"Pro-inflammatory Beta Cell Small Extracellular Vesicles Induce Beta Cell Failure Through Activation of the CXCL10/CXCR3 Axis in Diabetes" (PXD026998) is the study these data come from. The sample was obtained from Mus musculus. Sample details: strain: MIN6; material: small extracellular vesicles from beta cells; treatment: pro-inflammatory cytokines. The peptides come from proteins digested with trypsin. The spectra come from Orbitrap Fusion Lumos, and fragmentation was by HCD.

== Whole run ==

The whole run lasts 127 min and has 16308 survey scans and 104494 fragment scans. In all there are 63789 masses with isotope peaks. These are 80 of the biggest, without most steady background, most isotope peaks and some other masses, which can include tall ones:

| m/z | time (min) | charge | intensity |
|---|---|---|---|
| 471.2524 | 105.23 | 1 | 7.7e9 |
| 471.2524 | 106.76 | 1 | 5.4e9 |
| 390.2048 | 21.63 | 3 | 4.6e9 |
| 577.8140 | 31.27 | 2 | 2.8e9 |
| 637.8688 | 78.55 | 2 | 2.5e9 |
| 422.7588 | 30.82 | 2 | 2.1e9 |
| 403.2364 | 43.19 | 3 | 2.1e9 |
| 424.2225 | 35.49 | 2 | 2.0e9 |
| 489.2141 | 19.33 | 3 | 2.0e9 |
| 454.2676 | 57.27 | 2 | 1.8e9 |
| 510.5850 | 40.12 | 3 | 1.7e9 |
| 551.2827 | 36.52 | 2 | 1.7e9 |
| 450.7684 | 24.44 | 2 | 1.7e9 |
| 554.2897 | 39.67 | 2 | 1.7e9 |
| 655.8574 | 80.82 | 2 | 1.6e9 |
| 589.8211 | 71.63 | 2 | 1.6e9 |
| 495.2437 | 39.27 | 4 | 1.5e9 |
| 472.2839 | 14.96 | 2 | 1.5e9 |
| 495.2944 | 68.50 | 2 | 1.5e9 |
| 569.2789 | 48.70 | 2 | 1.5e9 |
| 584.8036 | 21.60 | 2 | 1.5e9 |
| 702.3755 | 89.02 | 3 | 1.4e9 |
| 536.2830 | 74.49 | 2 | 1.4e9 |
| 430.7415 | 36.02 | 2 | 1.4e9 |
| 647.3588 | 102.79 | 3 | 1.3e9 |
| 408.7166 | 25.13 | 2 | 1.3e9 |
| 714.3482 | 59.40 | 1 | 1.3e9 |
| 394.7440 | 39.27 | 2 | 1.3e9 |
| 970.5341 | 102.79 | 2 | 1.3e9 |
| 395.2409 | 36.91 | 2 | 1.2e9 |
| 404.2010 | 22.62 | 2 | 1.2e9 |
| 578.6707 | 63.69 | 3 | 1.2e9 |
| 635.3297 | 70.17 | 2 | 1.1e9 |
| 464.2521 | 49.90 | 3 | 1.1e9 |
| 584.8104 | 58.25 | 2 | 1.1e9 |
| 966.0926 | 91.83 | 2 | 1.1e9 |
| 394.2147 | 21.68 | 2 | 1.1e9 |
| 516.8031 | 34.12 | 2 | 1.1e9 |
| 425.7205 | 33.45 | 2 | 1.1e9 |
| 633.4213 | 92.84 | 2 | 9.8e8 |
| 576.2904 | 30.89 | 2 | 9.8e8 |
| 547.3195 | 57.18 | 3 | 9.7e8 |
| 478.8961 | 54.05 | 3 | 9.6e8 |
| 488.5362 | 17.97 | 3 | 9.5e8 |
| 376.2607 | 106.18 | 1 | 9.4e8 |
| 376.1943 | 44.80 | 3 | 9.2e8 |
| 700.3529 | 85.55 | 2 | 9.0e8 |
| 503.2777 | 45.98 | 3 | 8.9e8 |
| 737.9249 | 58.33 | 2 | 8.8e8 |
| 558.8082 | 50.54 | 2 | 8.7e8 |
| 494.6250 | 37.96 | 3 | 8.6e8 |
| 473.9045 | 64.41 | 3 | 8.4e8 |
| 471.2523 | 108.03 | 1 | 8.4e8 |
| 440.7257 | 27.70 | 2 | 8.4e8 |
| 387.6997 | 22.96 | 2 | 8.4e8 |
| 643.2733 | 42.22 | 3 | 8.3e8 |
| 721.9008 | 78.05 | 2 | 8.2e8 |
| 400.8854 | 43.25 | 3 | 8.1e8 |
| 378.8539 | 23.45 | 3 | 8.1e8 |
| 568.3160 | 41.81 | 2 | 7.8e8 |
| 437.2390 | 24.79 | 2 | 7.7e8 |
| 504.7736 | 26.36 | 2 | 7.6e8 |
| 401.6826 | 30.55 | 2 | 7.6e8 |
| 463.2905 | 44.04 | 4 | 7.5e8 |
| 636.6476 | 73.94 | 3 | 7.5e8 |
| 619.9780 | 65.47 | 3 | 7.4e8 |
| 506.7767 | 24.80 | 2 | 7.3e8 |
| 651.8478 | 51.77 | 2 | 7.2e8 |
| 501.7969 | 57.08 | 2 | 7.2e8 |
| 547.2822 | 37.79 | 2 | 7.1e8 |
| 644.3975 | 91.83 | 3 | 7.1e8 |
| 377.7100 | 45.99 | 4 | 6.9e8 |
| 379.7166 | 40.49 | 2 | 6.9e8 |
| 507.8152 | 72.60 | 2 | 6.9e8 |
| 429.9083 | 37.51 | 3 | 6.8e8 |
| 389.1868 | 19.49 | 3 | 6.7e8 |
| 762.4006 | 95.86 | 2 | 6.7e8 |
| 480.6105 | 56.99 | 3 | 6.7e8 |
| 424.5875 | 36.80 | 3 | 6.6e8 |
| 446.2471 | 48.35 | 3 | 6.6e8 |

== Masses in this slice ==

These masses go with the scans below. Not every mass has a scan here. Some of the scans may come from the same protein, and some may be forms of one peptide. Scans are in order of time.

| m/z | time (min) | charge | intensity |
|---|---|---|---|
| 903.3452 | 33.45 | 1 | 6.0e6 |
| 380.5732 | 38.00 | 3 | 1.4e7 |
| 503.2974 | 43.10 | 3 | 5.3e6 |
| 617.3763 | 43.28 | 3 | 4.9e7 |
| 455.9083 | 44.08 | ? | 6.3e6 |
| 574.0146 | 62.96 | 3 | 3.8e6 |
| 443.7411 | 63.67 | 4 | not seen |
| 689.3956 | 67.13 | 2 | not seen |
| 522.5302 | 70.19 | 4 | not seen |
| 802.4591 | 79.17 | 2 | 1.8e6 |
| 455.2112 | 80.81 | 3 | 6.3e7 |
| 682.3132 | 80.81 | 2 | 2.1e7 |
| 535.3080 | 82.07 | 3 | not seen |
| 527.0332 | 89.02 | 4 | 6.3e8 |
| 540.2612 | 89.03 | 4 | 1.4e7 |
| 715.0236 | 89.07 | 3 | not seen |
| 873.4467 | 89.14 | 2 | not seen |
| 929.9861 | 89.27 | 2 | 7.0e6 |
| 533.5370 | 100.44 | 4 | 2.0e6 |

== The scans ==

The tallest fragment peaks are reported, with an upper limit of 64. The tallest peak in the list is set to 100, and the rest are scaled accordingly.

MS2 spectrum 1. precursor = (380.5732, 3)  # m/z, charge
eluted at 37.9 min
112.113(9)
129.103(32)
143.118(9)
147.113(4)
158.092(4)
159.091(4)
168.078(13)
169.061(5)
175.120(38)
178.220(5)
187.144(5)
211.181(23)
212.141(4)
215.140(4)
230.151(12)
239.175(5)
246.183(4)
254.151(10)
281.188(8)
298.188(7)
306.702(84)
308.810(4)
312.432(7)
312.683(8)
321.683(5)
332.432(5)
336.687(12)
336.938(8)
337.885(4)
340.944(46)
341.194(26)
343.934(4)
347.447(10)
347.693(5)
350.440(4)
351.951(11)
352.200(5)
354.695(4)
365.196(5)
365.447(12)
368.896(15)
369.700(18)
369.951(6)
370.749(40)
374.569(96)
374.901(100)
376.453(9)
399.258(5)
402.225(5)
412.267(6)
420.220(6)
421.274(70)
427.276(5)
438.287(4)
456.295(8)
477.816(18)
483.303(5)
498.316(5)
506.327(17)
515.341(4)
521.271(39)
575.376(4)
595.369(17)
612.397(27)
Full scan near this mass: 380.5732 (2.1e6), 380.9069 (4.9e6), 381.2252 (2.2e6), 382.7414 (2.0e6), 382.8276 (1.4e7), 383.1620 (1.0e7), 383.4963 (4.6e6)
Plausible peptides:
#1 QGITKPAIRR [firm]
Protein: Histone H4 (H4c1, P62806)
Assigned peaks:
parent-NH3+++: 374.901
parent-H2O+++: 374.569
y(5)++: 306.702
y(7)++: 421.274
y(6)++: 370.749
y(1): 175.120
y(5): 612.397
y(8)++: 477.816
y(5)-NH3: 595.369
y(9)++: 506.327
b(2)-H2O: 168.078
int TK: 230.151
y(5)-NH3++: 298.188
y(7)-H2O++: 412.267
b(2)-NH3: 169.061
y(4)-NH3: 498.316
b(9)++: 483.303
y(3)-NH3: 427.276
int IT-CO: 187.144
y(9)+++: 337.885
int PAIR: 438.287
y(4): 515.341
int IT: 215.140
a(2): 158.092
int TK-H2O: 212.141

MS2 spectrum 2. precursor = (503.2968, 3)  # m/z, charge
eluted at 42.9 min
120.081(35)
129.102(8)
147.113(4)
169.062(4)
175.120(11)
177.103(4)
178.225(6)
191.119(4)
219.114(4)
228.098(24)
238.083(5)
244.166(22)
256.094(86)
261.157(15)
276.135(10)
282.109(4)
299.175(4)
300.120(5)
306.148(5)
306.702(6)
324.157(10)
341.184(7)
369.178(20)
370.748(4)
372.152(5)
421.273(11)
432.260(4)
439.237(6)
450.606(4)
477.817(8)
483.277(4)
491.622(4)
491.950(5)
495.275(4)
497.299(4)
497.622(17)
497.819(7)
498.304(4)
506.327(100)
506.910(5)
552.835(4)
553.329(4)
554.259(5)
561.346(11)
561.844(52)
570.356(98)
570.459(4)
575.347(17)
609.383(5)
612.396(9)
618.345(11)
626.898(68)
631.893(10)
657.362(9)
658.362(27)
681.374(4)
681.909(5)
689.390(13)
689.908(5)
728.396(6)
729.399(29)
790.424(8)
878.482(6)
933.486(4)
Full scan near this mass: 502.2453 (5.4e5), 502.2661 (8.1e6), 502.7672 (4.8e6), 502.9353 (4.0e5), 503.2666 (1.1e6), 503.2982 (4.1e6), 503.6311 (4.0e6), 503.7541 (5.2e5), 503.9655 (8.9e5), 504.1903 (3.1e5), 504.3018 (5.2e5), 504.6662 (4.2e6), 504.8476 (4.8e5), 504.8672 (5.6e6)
Relative to scan 1, the neutral mass is about 368.17 Da heavier. Recurring here: that scan's y(1), y(5), y(5)++, y(6)++, y(7)++, y(8)++ and y(9)++.
Plausible peptides:
#1 [Delta:H(2)C(2)]-DNIQGITKPAIRR [fair]
Protein: Histone H4 (H4c1, P62806), if the peptide is right
Assigned peaks:
y(9)++: 506.327
y(10)++: 570.356
b(2): 256.094
y(11)++: 626.898
y(10)-NH3++: 561.844
a(2): 228.098
b(3): 369.178
parent-NH3+++: 497.622
y(7)++: 421.273
y(10)-H2O++: 561.346
y(1): 175.120
y(5): 612.396
y(8)++: 477.817
a(3): 341.184
y(5)++: 306.702
b(8)-H2O: 878.482
b(5): 554.259
b(2)-H2O: 238.083
y(6)++: 370.748

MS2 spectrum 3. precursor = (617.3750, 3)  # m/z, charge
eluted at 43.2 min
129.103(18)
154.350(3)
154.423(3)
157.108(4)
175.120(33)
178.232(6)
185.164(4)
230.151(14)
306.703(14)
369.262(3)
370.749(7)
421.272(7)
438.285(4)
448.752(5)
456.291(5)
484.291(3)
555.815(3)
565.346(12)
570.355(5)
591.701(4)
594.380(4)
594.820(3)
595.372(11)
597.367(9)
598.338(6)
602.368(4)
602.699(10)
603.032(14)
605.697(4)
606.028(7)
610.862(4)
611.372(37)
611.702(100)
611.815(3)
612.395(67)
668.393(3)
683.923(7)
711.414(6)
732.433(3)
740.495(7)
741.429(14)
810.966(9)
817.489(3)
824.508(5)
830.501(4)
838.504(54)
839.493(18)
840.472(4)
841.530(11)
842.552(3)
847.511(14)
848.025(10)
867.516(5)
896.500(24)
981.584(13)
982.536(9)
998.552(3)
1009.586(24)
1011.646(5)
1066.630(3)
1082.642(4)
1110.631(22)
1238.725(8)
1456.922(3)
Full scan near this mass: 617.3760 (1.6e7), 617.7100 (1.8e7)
Compared with scan 1, the neutral mass is about 710.41 Da heavier. Shared peaks include that scan's y(1), y(5), y(5)++, y(6)++ and y(7)++. Shifted by that mass, divided by the ion's charge: scan 1's b(9)++ to 838.504 (b(15)++ here).
Plausible peptides:
#1 VLRDNIQGITKPAIRR [firm]
Protein: Histone H4 (H4c1, P62806)
Assigned peaks:
parent-NH3+++: 611.702
y(5): 612.395
b(15)++: 838.504
parent-H2O+++: 611.372
y(1): 175.120
b(8): 896.500
b(9): 1009.586
b(10): 1110.631
y(5)++: 306.703
int TK: 230.151
y(13)++: 741.429
a(9): 981.584
y(7): 841.530
y(5)-NH3: 595.372
y(14)-NH3++: 810.966
b(11): 1238.725
y(12)++: 683.923
y(7)++: 421.272
y(6): 740.495
y(6)++: 370.749
b(5): 598.338
b(6): 711.414
y(9): 1011.646
y(15)-NH3++: 867.516
y(7)-NH3: 824.508
y(10)++: 570.355
a(4): 456.291
b(8)++: 448.752
int PAIR: 438.285
a(2): 185.164
b(11)-H2O++: 610.862
a(10): 1082.642
y(1)-H2O: 157.108
y(13)-H2O++: 732.433
b(4): 484.291
b(10)++: 555.815
b(12)++: 668.393
b(3): 369.262

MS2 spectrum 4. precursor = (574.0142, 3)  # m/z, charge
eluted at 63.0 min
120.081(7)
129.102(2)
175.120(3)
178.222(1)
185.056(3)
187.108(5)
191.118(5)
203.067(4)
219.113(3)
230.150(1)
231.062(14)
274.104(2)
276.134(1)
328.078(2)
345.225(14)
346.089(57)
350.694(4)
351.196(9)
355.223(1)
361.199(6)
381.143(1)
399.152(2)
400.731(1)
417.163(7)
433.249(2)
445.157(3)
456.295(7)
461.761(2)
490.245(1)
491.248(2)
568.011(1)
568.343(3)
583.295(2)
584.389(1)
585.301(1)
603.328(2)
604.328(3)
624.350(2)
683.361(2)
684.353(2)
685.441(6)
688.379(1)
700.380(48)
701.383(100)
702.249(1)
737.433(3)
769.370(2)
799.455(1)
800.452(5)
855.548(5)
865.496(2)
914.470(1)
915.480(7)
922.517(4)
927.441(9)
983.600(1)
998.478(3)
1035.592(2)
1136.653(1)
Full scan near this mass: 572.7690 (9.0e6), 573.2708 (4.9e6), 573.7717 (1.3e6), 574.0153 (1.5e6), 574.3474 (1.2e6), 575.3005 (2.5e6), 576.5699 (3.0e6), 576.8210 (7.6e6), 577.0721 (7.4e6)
Plausible peptides:
#1 [Delta:H(2)C(2)]-VLRDNIQGITKPAIR [speculative]
Protein: Histone H4 (H4c1, P62806), if the peptide is right
Assigned peaks:
y(4): 456.295
y(6): 685.441
y(8): 855.548
b(8): 922.517
b(6): 737.433
y(1): 175.120
parent-NH3+++: 568.343
b(5): 624.350
b(8)++: 461.761
b(9): 1035.592
b(7)++: 433.249
b(7): 865.496
b(10): 1136.653
y(9): 983.600
y(5): 584.389
parent-H2O+++: 568.011

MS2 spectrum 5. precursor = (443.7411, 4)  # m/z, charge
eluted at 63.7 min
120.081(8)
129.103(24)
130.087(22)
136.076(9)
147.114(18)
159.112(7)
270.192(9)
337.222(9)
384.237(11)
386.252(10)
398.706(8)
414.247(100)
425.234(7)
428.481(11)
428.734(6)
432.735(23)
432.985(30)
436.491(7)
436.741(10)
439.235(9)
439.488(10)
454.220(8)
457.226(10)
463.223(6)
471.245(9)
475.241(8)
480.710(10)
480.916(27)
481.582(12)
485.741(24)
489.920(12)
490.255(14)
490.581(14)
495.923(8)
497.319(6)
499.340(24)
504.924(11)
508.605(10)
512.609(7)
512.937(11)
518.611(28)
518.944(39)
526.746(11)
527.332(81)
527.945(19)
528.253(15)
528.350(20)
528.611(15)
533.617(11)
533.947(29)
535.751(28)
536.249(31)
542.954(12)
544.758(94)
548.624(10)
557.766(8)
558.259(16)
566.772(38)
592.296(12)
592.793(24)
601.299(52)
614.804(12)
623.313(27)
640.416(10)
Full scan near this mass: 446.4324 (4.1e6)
Plausible peptides:
#1 RISGLIYEETRGVLK and a calcium ion in place of two protons (+37.947 Da), position not fixed by the fragments [good]
Protein: Histone H4 (H4c1, P62806)
Assigned peaks:
b(4): 414.247
b(5): 527.332
y(9)++: 566.772
y(10)++: 623.313
y(1)-H2O: 129.103
a(5): 499.340
b(8)++: 485.741
y(1)-NH3: 130.087
y(1): 147.114
y(9)-NH3++: 558.259
y(10)-NH3++: 614.804
b(13)+++: 504.924
a(4): 386.252
b(6): 640.416
parent-NH3++++: 439.488
y(6)++: 337.222
imm Y: 136.076
parent-H2O++++: 439.235
b(2): 270.192
y(9)-H2O++: 557.766

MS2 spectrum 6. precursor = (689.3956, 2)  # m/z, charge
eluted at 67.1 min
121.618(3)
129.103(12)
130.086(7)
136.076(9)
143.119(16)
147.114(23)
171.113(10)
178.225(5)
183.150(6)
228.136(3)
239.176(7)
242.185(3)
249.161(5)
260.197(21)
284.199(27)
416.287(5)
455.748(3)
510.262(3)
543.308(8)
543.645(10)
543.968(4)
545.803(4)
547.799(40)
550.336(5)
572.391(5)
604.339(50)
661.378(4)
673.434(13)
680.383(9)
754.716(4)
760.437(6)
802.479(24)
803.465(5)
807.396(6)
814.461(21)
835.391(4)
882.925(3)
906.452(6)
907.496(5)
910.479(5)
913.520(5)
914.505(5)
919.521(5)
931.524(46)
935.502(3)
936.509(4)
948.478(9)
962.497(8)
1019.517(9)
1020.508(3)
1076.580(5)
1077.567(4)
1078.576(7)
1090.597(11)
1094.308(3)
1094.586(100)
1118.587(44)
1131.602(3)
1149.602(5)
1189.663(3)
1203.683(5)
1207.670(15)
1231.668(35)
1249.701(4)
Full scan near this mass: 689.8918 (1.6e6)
Plausible peptides:
#1 GLIYEETRGVLK [firm]
Protein: Histone H4 (H4c1, P62806)
Assigned peaks:
y(9): 1094.586
y(10)++: 604.339
y(8): 931.524
b(10): 1118.587
y(9)++: 547.799
b(11): 1231.668
b(3): 284.199
y(7): 802.479
y(1): 147.114
y(2): 260.197
a(2): 143.119
y(10): 1207.670
y(6): 673.434
y(1)-H2O: 129.103
a(10): 1090.597
b(2): 171.113
imm Y: 136.076
b(9): 1019.517
parent-H2O++: 680.383
b(8): 962.497
y(1)-NH3: 130.086
y(5): 572.391
y(4): 416.287
a(11): 1203.683
y(8)-NH3: 914.505
y(8)-H2O: 913.520
y(9)-H2O: 1076.580
y(9)-NH3: 1077.567
y(2)-H2O: 242.185
b(9)++: 510.262
y(10)-H2O: 1189.663

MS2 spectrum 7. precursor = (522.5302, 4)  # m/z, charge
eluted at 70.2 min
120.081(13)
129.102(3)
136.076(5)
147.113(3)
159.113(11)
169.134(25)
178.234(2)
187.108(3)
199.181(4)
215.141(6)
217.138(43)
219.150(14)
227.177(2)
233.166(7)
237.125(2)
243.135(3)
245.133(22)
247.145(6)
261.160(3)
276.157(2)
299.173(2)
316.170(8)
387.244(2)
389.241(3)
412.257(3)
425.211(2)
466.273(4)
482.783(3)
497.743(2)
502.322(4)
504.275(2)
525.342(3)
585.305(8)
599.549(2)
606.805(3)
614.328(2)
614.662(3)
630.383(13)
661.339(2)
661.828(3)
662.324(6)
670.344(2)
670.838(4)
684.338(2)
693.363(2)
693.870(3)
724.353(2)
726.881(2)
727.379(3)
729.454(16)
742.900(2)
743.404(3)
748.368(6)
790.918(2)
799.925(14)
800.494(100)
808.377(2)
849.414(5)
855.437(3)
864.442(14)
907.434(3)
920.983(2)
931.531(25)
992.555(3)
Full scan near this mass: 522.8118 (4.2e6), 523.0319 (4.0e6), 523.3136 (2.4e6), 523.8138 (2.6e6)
Plausible peptides:
#1 VFLENVIRD[Dehydrated]AVTYTEHAK [tentative]
#2 VFLENVLRD[Dehydrated]AVTYTEHAK [tentative]
Mass alone cannot separate the I and L versions.
Protein: Histone H4 (H4c1, P62806)
Assigned peaks for the first candidate:
y(15)++: 864.442
a(2): 219.150
y(14)++: 799.925
imm F: 120.081
y(5): 585.305
y(6): 748.368
b(2): 247.145
y(7): 849.414
imm Y: 136.076
y(15)-H2O++: 855.437
y(16)+++ isotope: 614.662
y(1)-H2O: 129.102
b(13)-NH3++: 743.404
y(1): 147.113
y(12)++ isotope: 693.870
y(16)+++: 614.328
y(7)++: 425.211
y(13)++: 742.900
y(14)-H2O++: 790.918
y(12)++: 693.363
y(16)++: 920.983

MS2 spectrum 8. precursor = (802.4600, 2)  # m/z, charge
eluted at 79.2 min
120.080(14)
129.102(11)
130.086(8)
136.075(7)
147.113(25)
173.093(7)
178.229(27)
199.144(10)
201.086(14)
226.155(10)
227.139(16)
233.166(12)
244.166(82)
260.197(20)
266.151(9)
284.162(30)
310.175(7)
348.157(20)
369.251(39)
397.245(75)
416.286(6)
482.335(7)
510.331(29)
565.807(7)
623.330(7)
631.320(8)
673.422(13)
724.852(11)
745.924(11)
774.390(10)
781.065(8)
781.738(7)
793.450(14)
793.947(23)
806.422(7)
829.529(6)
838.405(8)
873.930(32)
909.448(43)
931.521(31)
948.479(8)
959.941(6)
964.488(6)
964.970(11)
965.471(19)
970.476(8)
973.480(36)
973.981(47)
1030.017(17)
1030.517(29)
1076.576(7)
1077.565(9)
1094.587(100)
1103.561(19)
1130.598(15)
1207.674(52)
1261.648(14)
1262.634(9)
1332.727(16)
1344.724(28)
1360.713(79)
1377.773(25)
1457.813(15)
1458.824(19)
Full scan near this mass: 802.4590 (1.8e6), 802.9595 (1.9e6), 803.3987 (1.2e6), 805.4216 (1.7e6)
Relative to scan 6, this peptide measures about 226.13 Da heavier. Recurring here: scan 6's y(1), y(2), y(4), y(8), y(9) and y(10). Shifted by that mass, divided by the ion's charge: that scan's b(2) to 397.245 (b(4) here), b(3) to 510.331 (b(5) here), b(9)++ to 623.330 (b(11)++ here), b(10) to 1344.724 (b(12) here), b(11) to 1457.813 (b(13) here).
Plausible peptides:
#1 [Delta:H(2)C(2)]-ISGLIYEETRGVLK [fair]
Protein: Histone H4 (H4c1, P62806), if the peptide is right
Assigned peaks:
y(9): 1094.587
b(4): 397.245
y(10): 1207.674
a(4): 369.251
y(8): 931.521
b(3): 284.162
b(5): 510.331
b(12): 1344.724
y(1): 147.113
y(12): 1377.773
parent-NH3++: 793.947
y(2): 260.197
b(13) isotope: 1458.824
b(2): 227.139
b(13): 1457.813
parent-H2O++: 793.450
y(1)-H2O: 129.102
a(2): 199.144
y(9)-NH3: 1077.565
b(3)-H2O: 266.151
y(1)-NH3: 130.086
b(11)++: 623.330
y(9)-H2O: 1076.576
a(5): 482.335
imm Y: 136.075
y(4): 416.286

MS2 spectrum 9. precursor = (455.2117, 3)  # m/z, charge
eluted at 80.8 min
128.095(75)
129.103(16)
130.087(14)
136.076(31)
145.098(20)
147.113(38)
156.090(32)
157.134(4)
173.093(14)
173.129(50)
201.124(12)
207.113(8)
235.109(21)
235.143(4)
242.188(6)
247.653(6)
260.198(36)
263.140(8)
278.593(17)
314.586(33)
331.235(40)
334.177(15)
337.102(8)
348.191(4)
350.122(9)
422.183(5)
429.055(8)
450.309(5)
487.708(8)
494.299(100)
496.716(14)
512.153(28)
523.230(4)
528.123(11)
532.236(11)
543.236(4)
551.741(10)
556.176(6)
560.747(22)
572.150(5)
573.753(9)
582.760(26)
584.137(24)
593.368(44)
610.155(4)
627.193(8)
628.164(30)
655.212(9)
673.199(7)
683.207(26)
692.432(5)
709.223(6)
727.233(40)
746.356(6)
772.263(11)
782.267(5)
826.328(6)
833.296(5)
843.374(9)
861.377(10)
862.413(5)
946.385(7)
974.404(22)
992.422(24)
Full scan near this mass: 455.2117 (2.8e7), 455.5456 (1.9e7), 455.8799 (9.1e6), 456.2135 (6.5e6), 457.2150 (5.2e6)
Plausible peptides:
#1 TVTAMDVVYALK plus an iron(III) ion in place of three protons (+52.911 Da), site not determined [good]
Protein: Histone H4 (H4c1, P62806)
Assigned peaks:
y(4): 494.299
a(2): 173.129
y(5): 593.368
y(3): 331.235
y(1): 147.113
y(2): 260.198
imm Y: 136.076
y(1)-H2O: 129.103
int VYA: 334.177
y(1)-NH3: 130.087
b(2): 201.124
y(2)-H2O: 242.188
y(4)++: 247.653
y(6): 692.432
y(7)-NH3++: 422.183
int YAL: 348.191

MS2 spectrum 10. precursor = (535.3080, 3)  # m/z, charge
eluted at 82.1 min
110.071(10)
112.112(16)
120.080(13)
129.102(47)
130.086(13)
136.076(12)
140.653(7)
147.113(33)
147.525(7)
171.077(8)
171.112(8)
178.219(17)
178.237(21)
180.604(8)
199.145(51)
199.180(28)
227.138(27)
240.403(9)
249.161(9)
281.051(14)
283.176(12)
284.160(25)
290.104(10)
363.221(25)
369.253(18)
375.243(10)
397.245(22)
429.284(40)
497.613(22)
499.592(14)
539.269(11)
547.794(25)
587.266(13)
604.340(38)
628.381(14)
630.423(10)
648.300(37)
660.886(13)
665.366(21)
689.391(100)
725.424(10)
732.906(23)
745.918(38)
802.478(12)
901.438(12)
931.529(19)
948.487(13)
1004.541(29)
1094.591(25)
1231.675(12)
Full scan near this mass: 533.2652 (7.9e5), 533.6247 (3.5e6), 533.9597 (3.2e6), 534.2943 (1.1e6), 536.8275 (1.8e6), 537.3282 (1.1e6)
Compared with scan 6, the neutral mass is about 226.13 Da heavier. Recurring here: that scan's y(1), y(7), y(8), y(9), y(9)++ and y(10)++. Moved by the same mass: scan 6's b(2) to 397.245 (b(4) here).
Plausible peptides:
#1 [Delta:H(2)C(2)]-ISGLIYEETRGVLK [tentative]
Protein: Histone H4 (H4c1, P62806), if the peptide is right
Assigned peaks:
y(12)++: 689.391
a(2): 199.145
y(1)-H2O: 129.102
y(10)++: 604.340
y(1): 147.113
b(2): 227.138
y(9): 1094.591
b(3): 284.160
y(9)++: 547.794
y(13)++: 732.906
b(4): 397.245
y(8): 931.529
a(1): 112.112
y(11)++: 660.886
y(1)-NH3: 130.086
y(7): 802.478
imm Y: 136.076
int GL: 171.112

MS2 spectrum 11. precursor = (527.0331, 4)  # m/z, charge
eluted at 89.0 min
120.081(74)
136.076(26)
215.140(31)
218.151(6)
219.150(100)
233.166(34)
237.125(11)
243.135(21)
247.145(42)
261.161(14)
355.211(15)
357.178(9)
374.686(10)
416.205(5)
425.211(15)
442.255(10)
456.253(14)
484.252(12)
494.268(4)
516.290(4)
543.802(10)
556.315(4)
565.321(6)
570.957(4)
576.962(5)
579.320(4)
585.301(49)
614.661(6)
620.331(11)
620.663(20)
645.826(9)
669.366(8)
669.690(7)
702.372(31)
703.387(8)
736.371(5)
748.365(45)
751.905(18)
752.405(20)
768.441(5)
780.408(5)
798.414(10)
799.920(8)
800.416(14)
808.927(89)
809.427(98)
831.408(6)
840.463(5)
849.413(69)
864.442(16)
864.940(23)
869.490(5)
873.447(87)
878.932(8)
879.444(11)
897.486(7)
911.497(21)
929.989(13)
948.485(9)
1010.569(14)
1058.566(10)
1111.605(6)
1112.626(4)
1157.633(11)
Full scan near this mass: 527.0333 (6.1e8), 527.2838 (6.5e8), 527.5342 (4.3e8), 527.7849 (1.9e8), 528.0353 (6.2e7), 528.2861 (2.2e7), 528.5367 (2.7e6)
Plausible peptides:
#1 VFLENVIRDAVTYTEHAK [tentative]
#2 VFLENVLRDAVTYTEHAK [tentative]
Mass alone cannot separate the I and L versions.
Protein: Histone H4 (H4c1, P62806)
Assigned peaks for the first candidate:
a(2): 219.150
y(14)++ isotope: 809.427
y(14)++: 808.927
y(15)++: 873.447
imm F: 120.081
y(7): 849.413
y(5): 585.301
y(6): 748.365
b(2): 247.145
int FL-CO: 233.166
int LE-CO: 215.140
parent+++: 702.372
imm Y: 136.076
y(15)-NH3++: 864.940
int LE: 243.135
b(13)-NH3++: 752.405
y(16)+++ isotope: 620.663
y(13)++: 751.905
y(15)-H2O++: 864.442
y(3): 355.211
y(7)++: 425.211
int FL: 261.161
y(14)-NH3++: 800.416
y(16)++: 929.989
y(4): 484.252
y(16)+++: 620.331
b(10): 1157.633
b(9)++: 543.802
y(6)++: 374.686
y(8): 948.485
y(11)++: 645.826
int LEN: 357.178
y(14)-H2O++: 799.920
y(7)-H2O: 831.408
y(2): 218.151
y(7)-H2O++: 416.205
b(10)++: 579.320

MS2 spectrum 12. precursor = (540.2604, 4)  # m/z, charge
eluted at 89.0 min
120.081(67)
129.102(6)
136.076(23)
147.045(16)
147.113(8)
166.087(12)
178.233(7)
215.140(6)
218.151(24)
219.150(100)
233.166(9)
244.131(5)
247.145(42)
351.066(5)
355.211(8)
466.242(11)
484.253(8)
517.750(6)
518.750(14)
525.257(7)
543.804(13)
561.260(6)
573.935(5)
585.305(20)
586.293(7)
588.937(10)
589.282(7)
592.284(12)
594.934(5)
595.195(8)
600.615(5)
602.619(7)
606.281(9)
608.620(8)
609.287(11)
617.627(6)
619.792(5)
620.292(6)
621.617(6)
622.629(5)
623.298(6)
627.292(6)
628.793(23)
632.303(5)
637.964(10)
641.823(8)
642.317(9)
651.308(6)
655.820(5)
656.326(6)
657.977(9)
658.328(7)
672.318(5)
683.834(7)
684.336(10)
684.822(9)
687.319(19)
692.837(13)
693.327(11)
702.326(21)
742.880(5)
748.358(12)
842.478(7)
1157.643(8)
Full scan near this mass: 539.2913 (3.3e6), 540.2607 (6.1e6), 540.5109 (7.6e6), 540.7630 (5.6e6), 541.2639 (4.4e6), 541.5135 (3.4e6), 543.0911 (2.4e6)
Plausible peptides: none found

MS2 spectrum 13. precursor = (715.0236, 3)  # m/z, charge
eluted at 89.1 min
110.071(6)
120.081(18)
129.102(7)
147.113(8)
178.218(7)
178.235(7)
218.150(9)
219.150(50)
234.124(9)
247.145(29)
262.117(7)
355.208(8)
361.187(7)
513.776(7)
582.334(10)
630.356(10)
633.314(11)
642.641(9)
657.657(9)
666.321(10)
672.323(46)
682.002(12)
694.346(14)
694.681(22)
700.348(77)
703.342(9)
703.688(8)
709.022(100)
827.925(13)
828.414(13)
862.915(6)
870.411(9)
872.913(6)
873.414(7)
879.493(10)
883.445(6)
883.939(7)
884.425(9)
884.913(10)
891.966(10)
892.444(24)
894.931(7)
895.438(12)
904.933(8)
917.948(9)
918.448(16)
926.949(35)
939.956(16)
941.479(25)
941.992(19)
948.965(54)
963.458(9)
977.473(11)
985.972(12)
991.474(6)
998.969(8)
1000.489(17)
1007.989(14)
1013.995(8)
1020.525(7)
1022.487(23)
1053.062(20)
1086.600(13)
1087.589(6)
Plausible peptides:
#1 VFLENVIRDAVTYTEHAK plus a calcium ion in place of two protons (+37.947 Da), site not determined [speculative]
#2 VFLENVLRDAVTYTEHAK with a calcium ion in place of two protons (+37.947 Da) (unlocalised) [speculative]
Mass alone cannot separate the I and L versions.
Protein: Histone H4 (H4c1, P62806), if the peptide is right
Assigned peaks for the first candidate:
parent-H2O+++: 709.022
y(16)++: 948.965
a(2): 219.150
b(2): 247.145
y(17)++: 1022.487
imm F: 120.081
y(16)-H2O++: 939.956
b(9): 1086.600
y(17)+++: 682.002
b(15)++ isotope: 895.438
y(2): 218.150
b(16)++: 963.458
b(17)++: 998.969
y(1): 147.113
y(3): 355.208
y(17)-NH3++: 1013.995
b(15)++: 894.931
y(1)-H2O: 129.102
imm H: 110.071

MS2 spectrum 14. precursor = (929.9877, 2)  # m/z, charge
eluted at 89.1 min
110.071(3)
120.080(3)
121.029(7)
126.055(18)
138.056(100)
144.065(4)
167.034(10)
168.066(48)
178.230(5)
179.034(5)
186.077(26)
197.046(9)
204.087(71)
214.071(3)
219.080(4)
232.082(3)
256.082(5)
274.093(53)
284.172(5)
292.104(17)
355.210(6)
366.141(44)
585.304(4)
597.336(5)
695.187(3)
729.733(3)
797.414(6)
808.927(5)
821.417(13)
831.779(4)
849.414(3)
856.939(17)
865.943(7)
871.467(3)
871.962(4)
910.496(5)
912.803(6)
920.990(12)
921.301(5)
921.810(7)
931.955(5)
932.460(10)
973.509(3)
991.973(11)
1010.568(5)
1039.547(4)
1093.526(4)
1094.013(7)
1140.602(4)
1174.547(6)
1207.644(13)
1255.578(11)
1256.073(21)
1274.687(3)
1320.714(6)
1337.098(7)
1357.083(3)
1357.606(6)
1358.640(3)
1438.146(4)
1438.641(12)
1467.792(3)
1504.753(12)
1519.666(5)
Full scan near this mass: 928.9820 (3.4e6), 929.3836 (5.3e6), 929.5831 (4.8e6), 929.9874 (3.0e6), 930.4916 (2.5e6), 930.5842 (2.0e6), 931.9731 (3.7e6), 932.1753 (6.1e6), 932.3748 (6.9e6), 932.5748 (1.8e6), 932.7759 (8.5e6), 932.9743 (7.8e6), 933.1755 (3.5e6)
Plausible peptides:
#1 LENVIRDAVTYTEHAK [speculative]
#2 LENVLRDAVTYTEHAK [speculative]
Mass alone cannot separate the I and L versions.
Protein: Histone H4 (H4c1, P62806), if the peptide is right
Assigned peaks for the first candidate:
b(15)++: 856.939
b(14)++: 821.417
parent-H2O++: 920.990
b(13): 1504.753
y(3): 355.210
b(9): 1010.568
y(14)++: 808.927
y(5): 585.304
imm H: 110.071
y(7): 849.414
b(11): 1274.687

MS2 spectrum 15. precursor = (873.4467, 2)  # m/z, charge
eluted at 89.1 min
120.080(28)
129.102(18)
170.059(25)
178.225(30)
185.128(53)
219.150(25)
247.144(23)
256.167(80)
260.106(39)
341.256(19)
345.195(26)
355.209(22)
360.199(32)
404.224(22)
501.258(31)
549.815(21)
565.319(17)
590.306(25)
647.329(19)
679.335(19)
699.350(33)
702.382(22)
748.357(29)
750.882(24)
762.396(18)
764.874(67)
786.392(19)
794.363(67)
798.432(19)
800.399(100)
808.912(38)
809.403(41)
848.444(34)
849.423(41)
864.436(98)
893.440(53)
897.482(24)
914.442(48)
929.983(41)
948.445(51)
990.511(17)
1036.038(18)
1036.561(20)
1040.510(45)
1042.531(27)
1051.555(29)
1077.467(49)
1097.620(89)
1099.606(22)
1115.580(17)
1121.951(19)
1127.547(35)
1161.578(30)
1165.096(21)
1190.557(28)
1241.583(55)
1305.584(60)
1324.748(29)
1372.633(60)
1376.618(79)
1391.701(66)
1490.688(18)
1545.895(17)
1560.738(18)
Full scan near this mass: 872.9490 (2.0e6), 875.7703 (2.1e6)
Plausible peptides:
#1 ENVIRDAVTYTEHAK [tentative]
#2 ENVLRDAVTYTEHAK [tentative]
Mass alone cannot separate the I and L versions.
Protein: Histone H4 (H4c1, P62806)
Assigned peaks for the first candidate:
b(14)++: 800.399
parent-H2O++: 864.436
b(13)++: 764.874
b(12): 1391.701
y(7): 849.423
y(14)++: 808.912
y(9)-H2O++: 501.258
b(10): 1161.578
y(6): 748.357
b(8): 897.482
y(3): 355.209
y(1)-H2O: 129.102

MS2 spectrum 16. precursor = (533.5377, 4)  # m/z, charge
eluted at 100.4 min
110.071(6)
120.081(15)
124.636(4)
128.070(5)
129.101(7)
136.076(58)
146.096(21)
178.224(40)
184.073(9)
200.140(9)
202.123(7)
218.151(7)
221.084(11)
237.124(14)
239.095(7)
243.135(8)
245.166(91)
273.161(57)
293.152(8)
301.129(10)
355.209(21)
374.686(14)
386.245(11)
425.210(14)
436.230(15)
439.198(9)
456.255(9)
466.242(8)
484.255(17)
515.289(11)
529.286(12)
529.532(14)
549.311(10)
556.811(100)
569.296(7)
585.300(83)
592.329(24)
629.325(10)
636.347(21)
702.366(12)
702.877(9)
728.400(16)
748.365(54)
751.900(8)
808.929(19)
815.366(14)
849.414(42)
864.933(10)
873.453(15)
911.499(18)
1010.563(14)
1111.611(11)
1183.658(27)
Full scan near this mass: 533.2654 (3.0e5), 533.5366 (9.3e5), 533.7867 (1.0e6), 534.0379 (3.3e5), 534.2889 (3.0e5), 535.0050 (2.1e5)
Plausible peptides:
#1 [Delta:H(2)C(2)]-VFLENVIRDAVTYTEHAK [tentative]
#2 [Delta:H(2)C(2)]-VFLENVLRDAVTYTEHAK [tentative]
Mass alone cannot separate the I and L versions.
Protein: Histone H4 (H4c1, P62806)
Assigned peaks for the first candidate:
b(9)++: 556.811
a(2): 245.166
y(5): 585.300
imm Y: 136.076
b(2): 273.161
y(6): 748.365
y(7): 849.414
b(10): 1183.658
b(10)++: 592.329
y(3): 355.209
y(14)++: 808.929
y(4): 484.255
b(6): 728.400
y(15)++: 873.453
imm F: 120.081
parent-NH3++++ isotope: 529.532
y(6)++: 374.686
y(7)++: 425.210
parent-NH3++++: 529.286
y(12)++: 702.366
b(3): 386.245
b(4): 515.289
y(15)-NH3++: 864.933
b(5): 629.325
int TEHA: 439.198
int IRDA: 456.255
y(2)-H2O: 200.140
y(13)++: 751.900
y(5)++: 293.152
y(4)-H2O: 466.242
int LE: 243.135
y(1)-H2O: 129.101
y(2): 218.151
imm H: 110.071

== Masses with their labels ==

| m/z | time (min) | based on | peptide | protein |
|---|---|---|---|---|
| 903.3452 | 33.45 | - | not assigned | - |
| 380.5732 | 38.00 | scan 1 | QGITKPAIRR | H4c1 |
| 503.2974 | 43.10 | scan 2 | [Delta:H(2)C(2)]-DNIQGITKPAIRR (uncertain) | H4c1, if the peptide is right |
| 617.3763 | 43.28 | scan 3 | VLRDNIQGITKPAIRR | H4c1 |
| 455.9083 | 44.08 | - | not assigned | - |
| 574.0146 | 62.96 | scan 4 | [Delta:H(2)C(2)]-VLRDNIQGITKPAIR (only a guess) | H4c1, if the peptide is right |
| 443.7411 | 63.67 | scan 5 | RISGLIYEETRGVLK with a calcium ion in place of two protons (+37.947 Da) (unlocalised) | H4c1 |
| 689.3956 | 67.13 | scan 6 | GLIYEETRGVLK | H4c1 |
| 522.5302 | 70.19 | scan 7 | VFLENVIRD[Dehydrated]AVTYTEHAK (I or L uncertain) | H4c1 |
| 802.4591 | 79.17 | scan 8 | [Delta:H(2)C(2)]-ISGLIYEETRGVLK (uncertain) | H4c1, if the peptide is right |
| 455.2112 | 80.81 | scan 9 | TVTAMDVVYALK plus an iron(III) ion in place of three protons (+52.911 Da), site not determined | H4c1 |
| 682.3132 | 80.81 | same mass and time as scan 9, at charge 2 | TVTAMDVVYALK with an iron(III) ion in place of three protons (+52.911 Da); the site is not settled | H4c1 |
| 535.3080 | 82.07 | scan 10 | [Delta:H(2)C(2)]-ISGLIYEETRGVLK (uncertain) | H4c1, if the peptide is right |
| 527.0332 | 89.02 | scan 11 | VFLENVIRDAVTYTEHAK (I or L uncertain) | H4c1 |
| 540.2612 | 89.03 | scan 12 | not assigned | - |
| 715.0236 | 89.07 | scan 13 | VFLENVIRDAVTYTEHAK with a calcium ion in place of two protons (+37.947 Da) (unlocalised) (only a guess) | H4c1, if the peptide is right |
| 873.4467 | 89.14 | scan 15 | ENVIRDAVTYTEHAK (I or L uncertain) | H4c1 |
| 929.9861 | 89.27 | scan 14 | LENVIRDAVTYTEHAK (only a guess) | H4c1, if the peptide is right |
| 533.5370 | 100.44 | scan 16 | [Delta:H(2)C(2)]-VFLENVIRDAVTYTEHAK (I or L uncertain) | H4c1 |

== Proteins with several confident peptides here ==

- Scans 1, 3, 5, 6, 7, 9, 11, 15 and 16: 7 peptides of Histone H4 (H4c1, P62806). These scans cover residues 22-37, 46-78 and 81-92 of its 103 residues. Scans 2, 4, 8, 10, 13 and 14 may belong here too.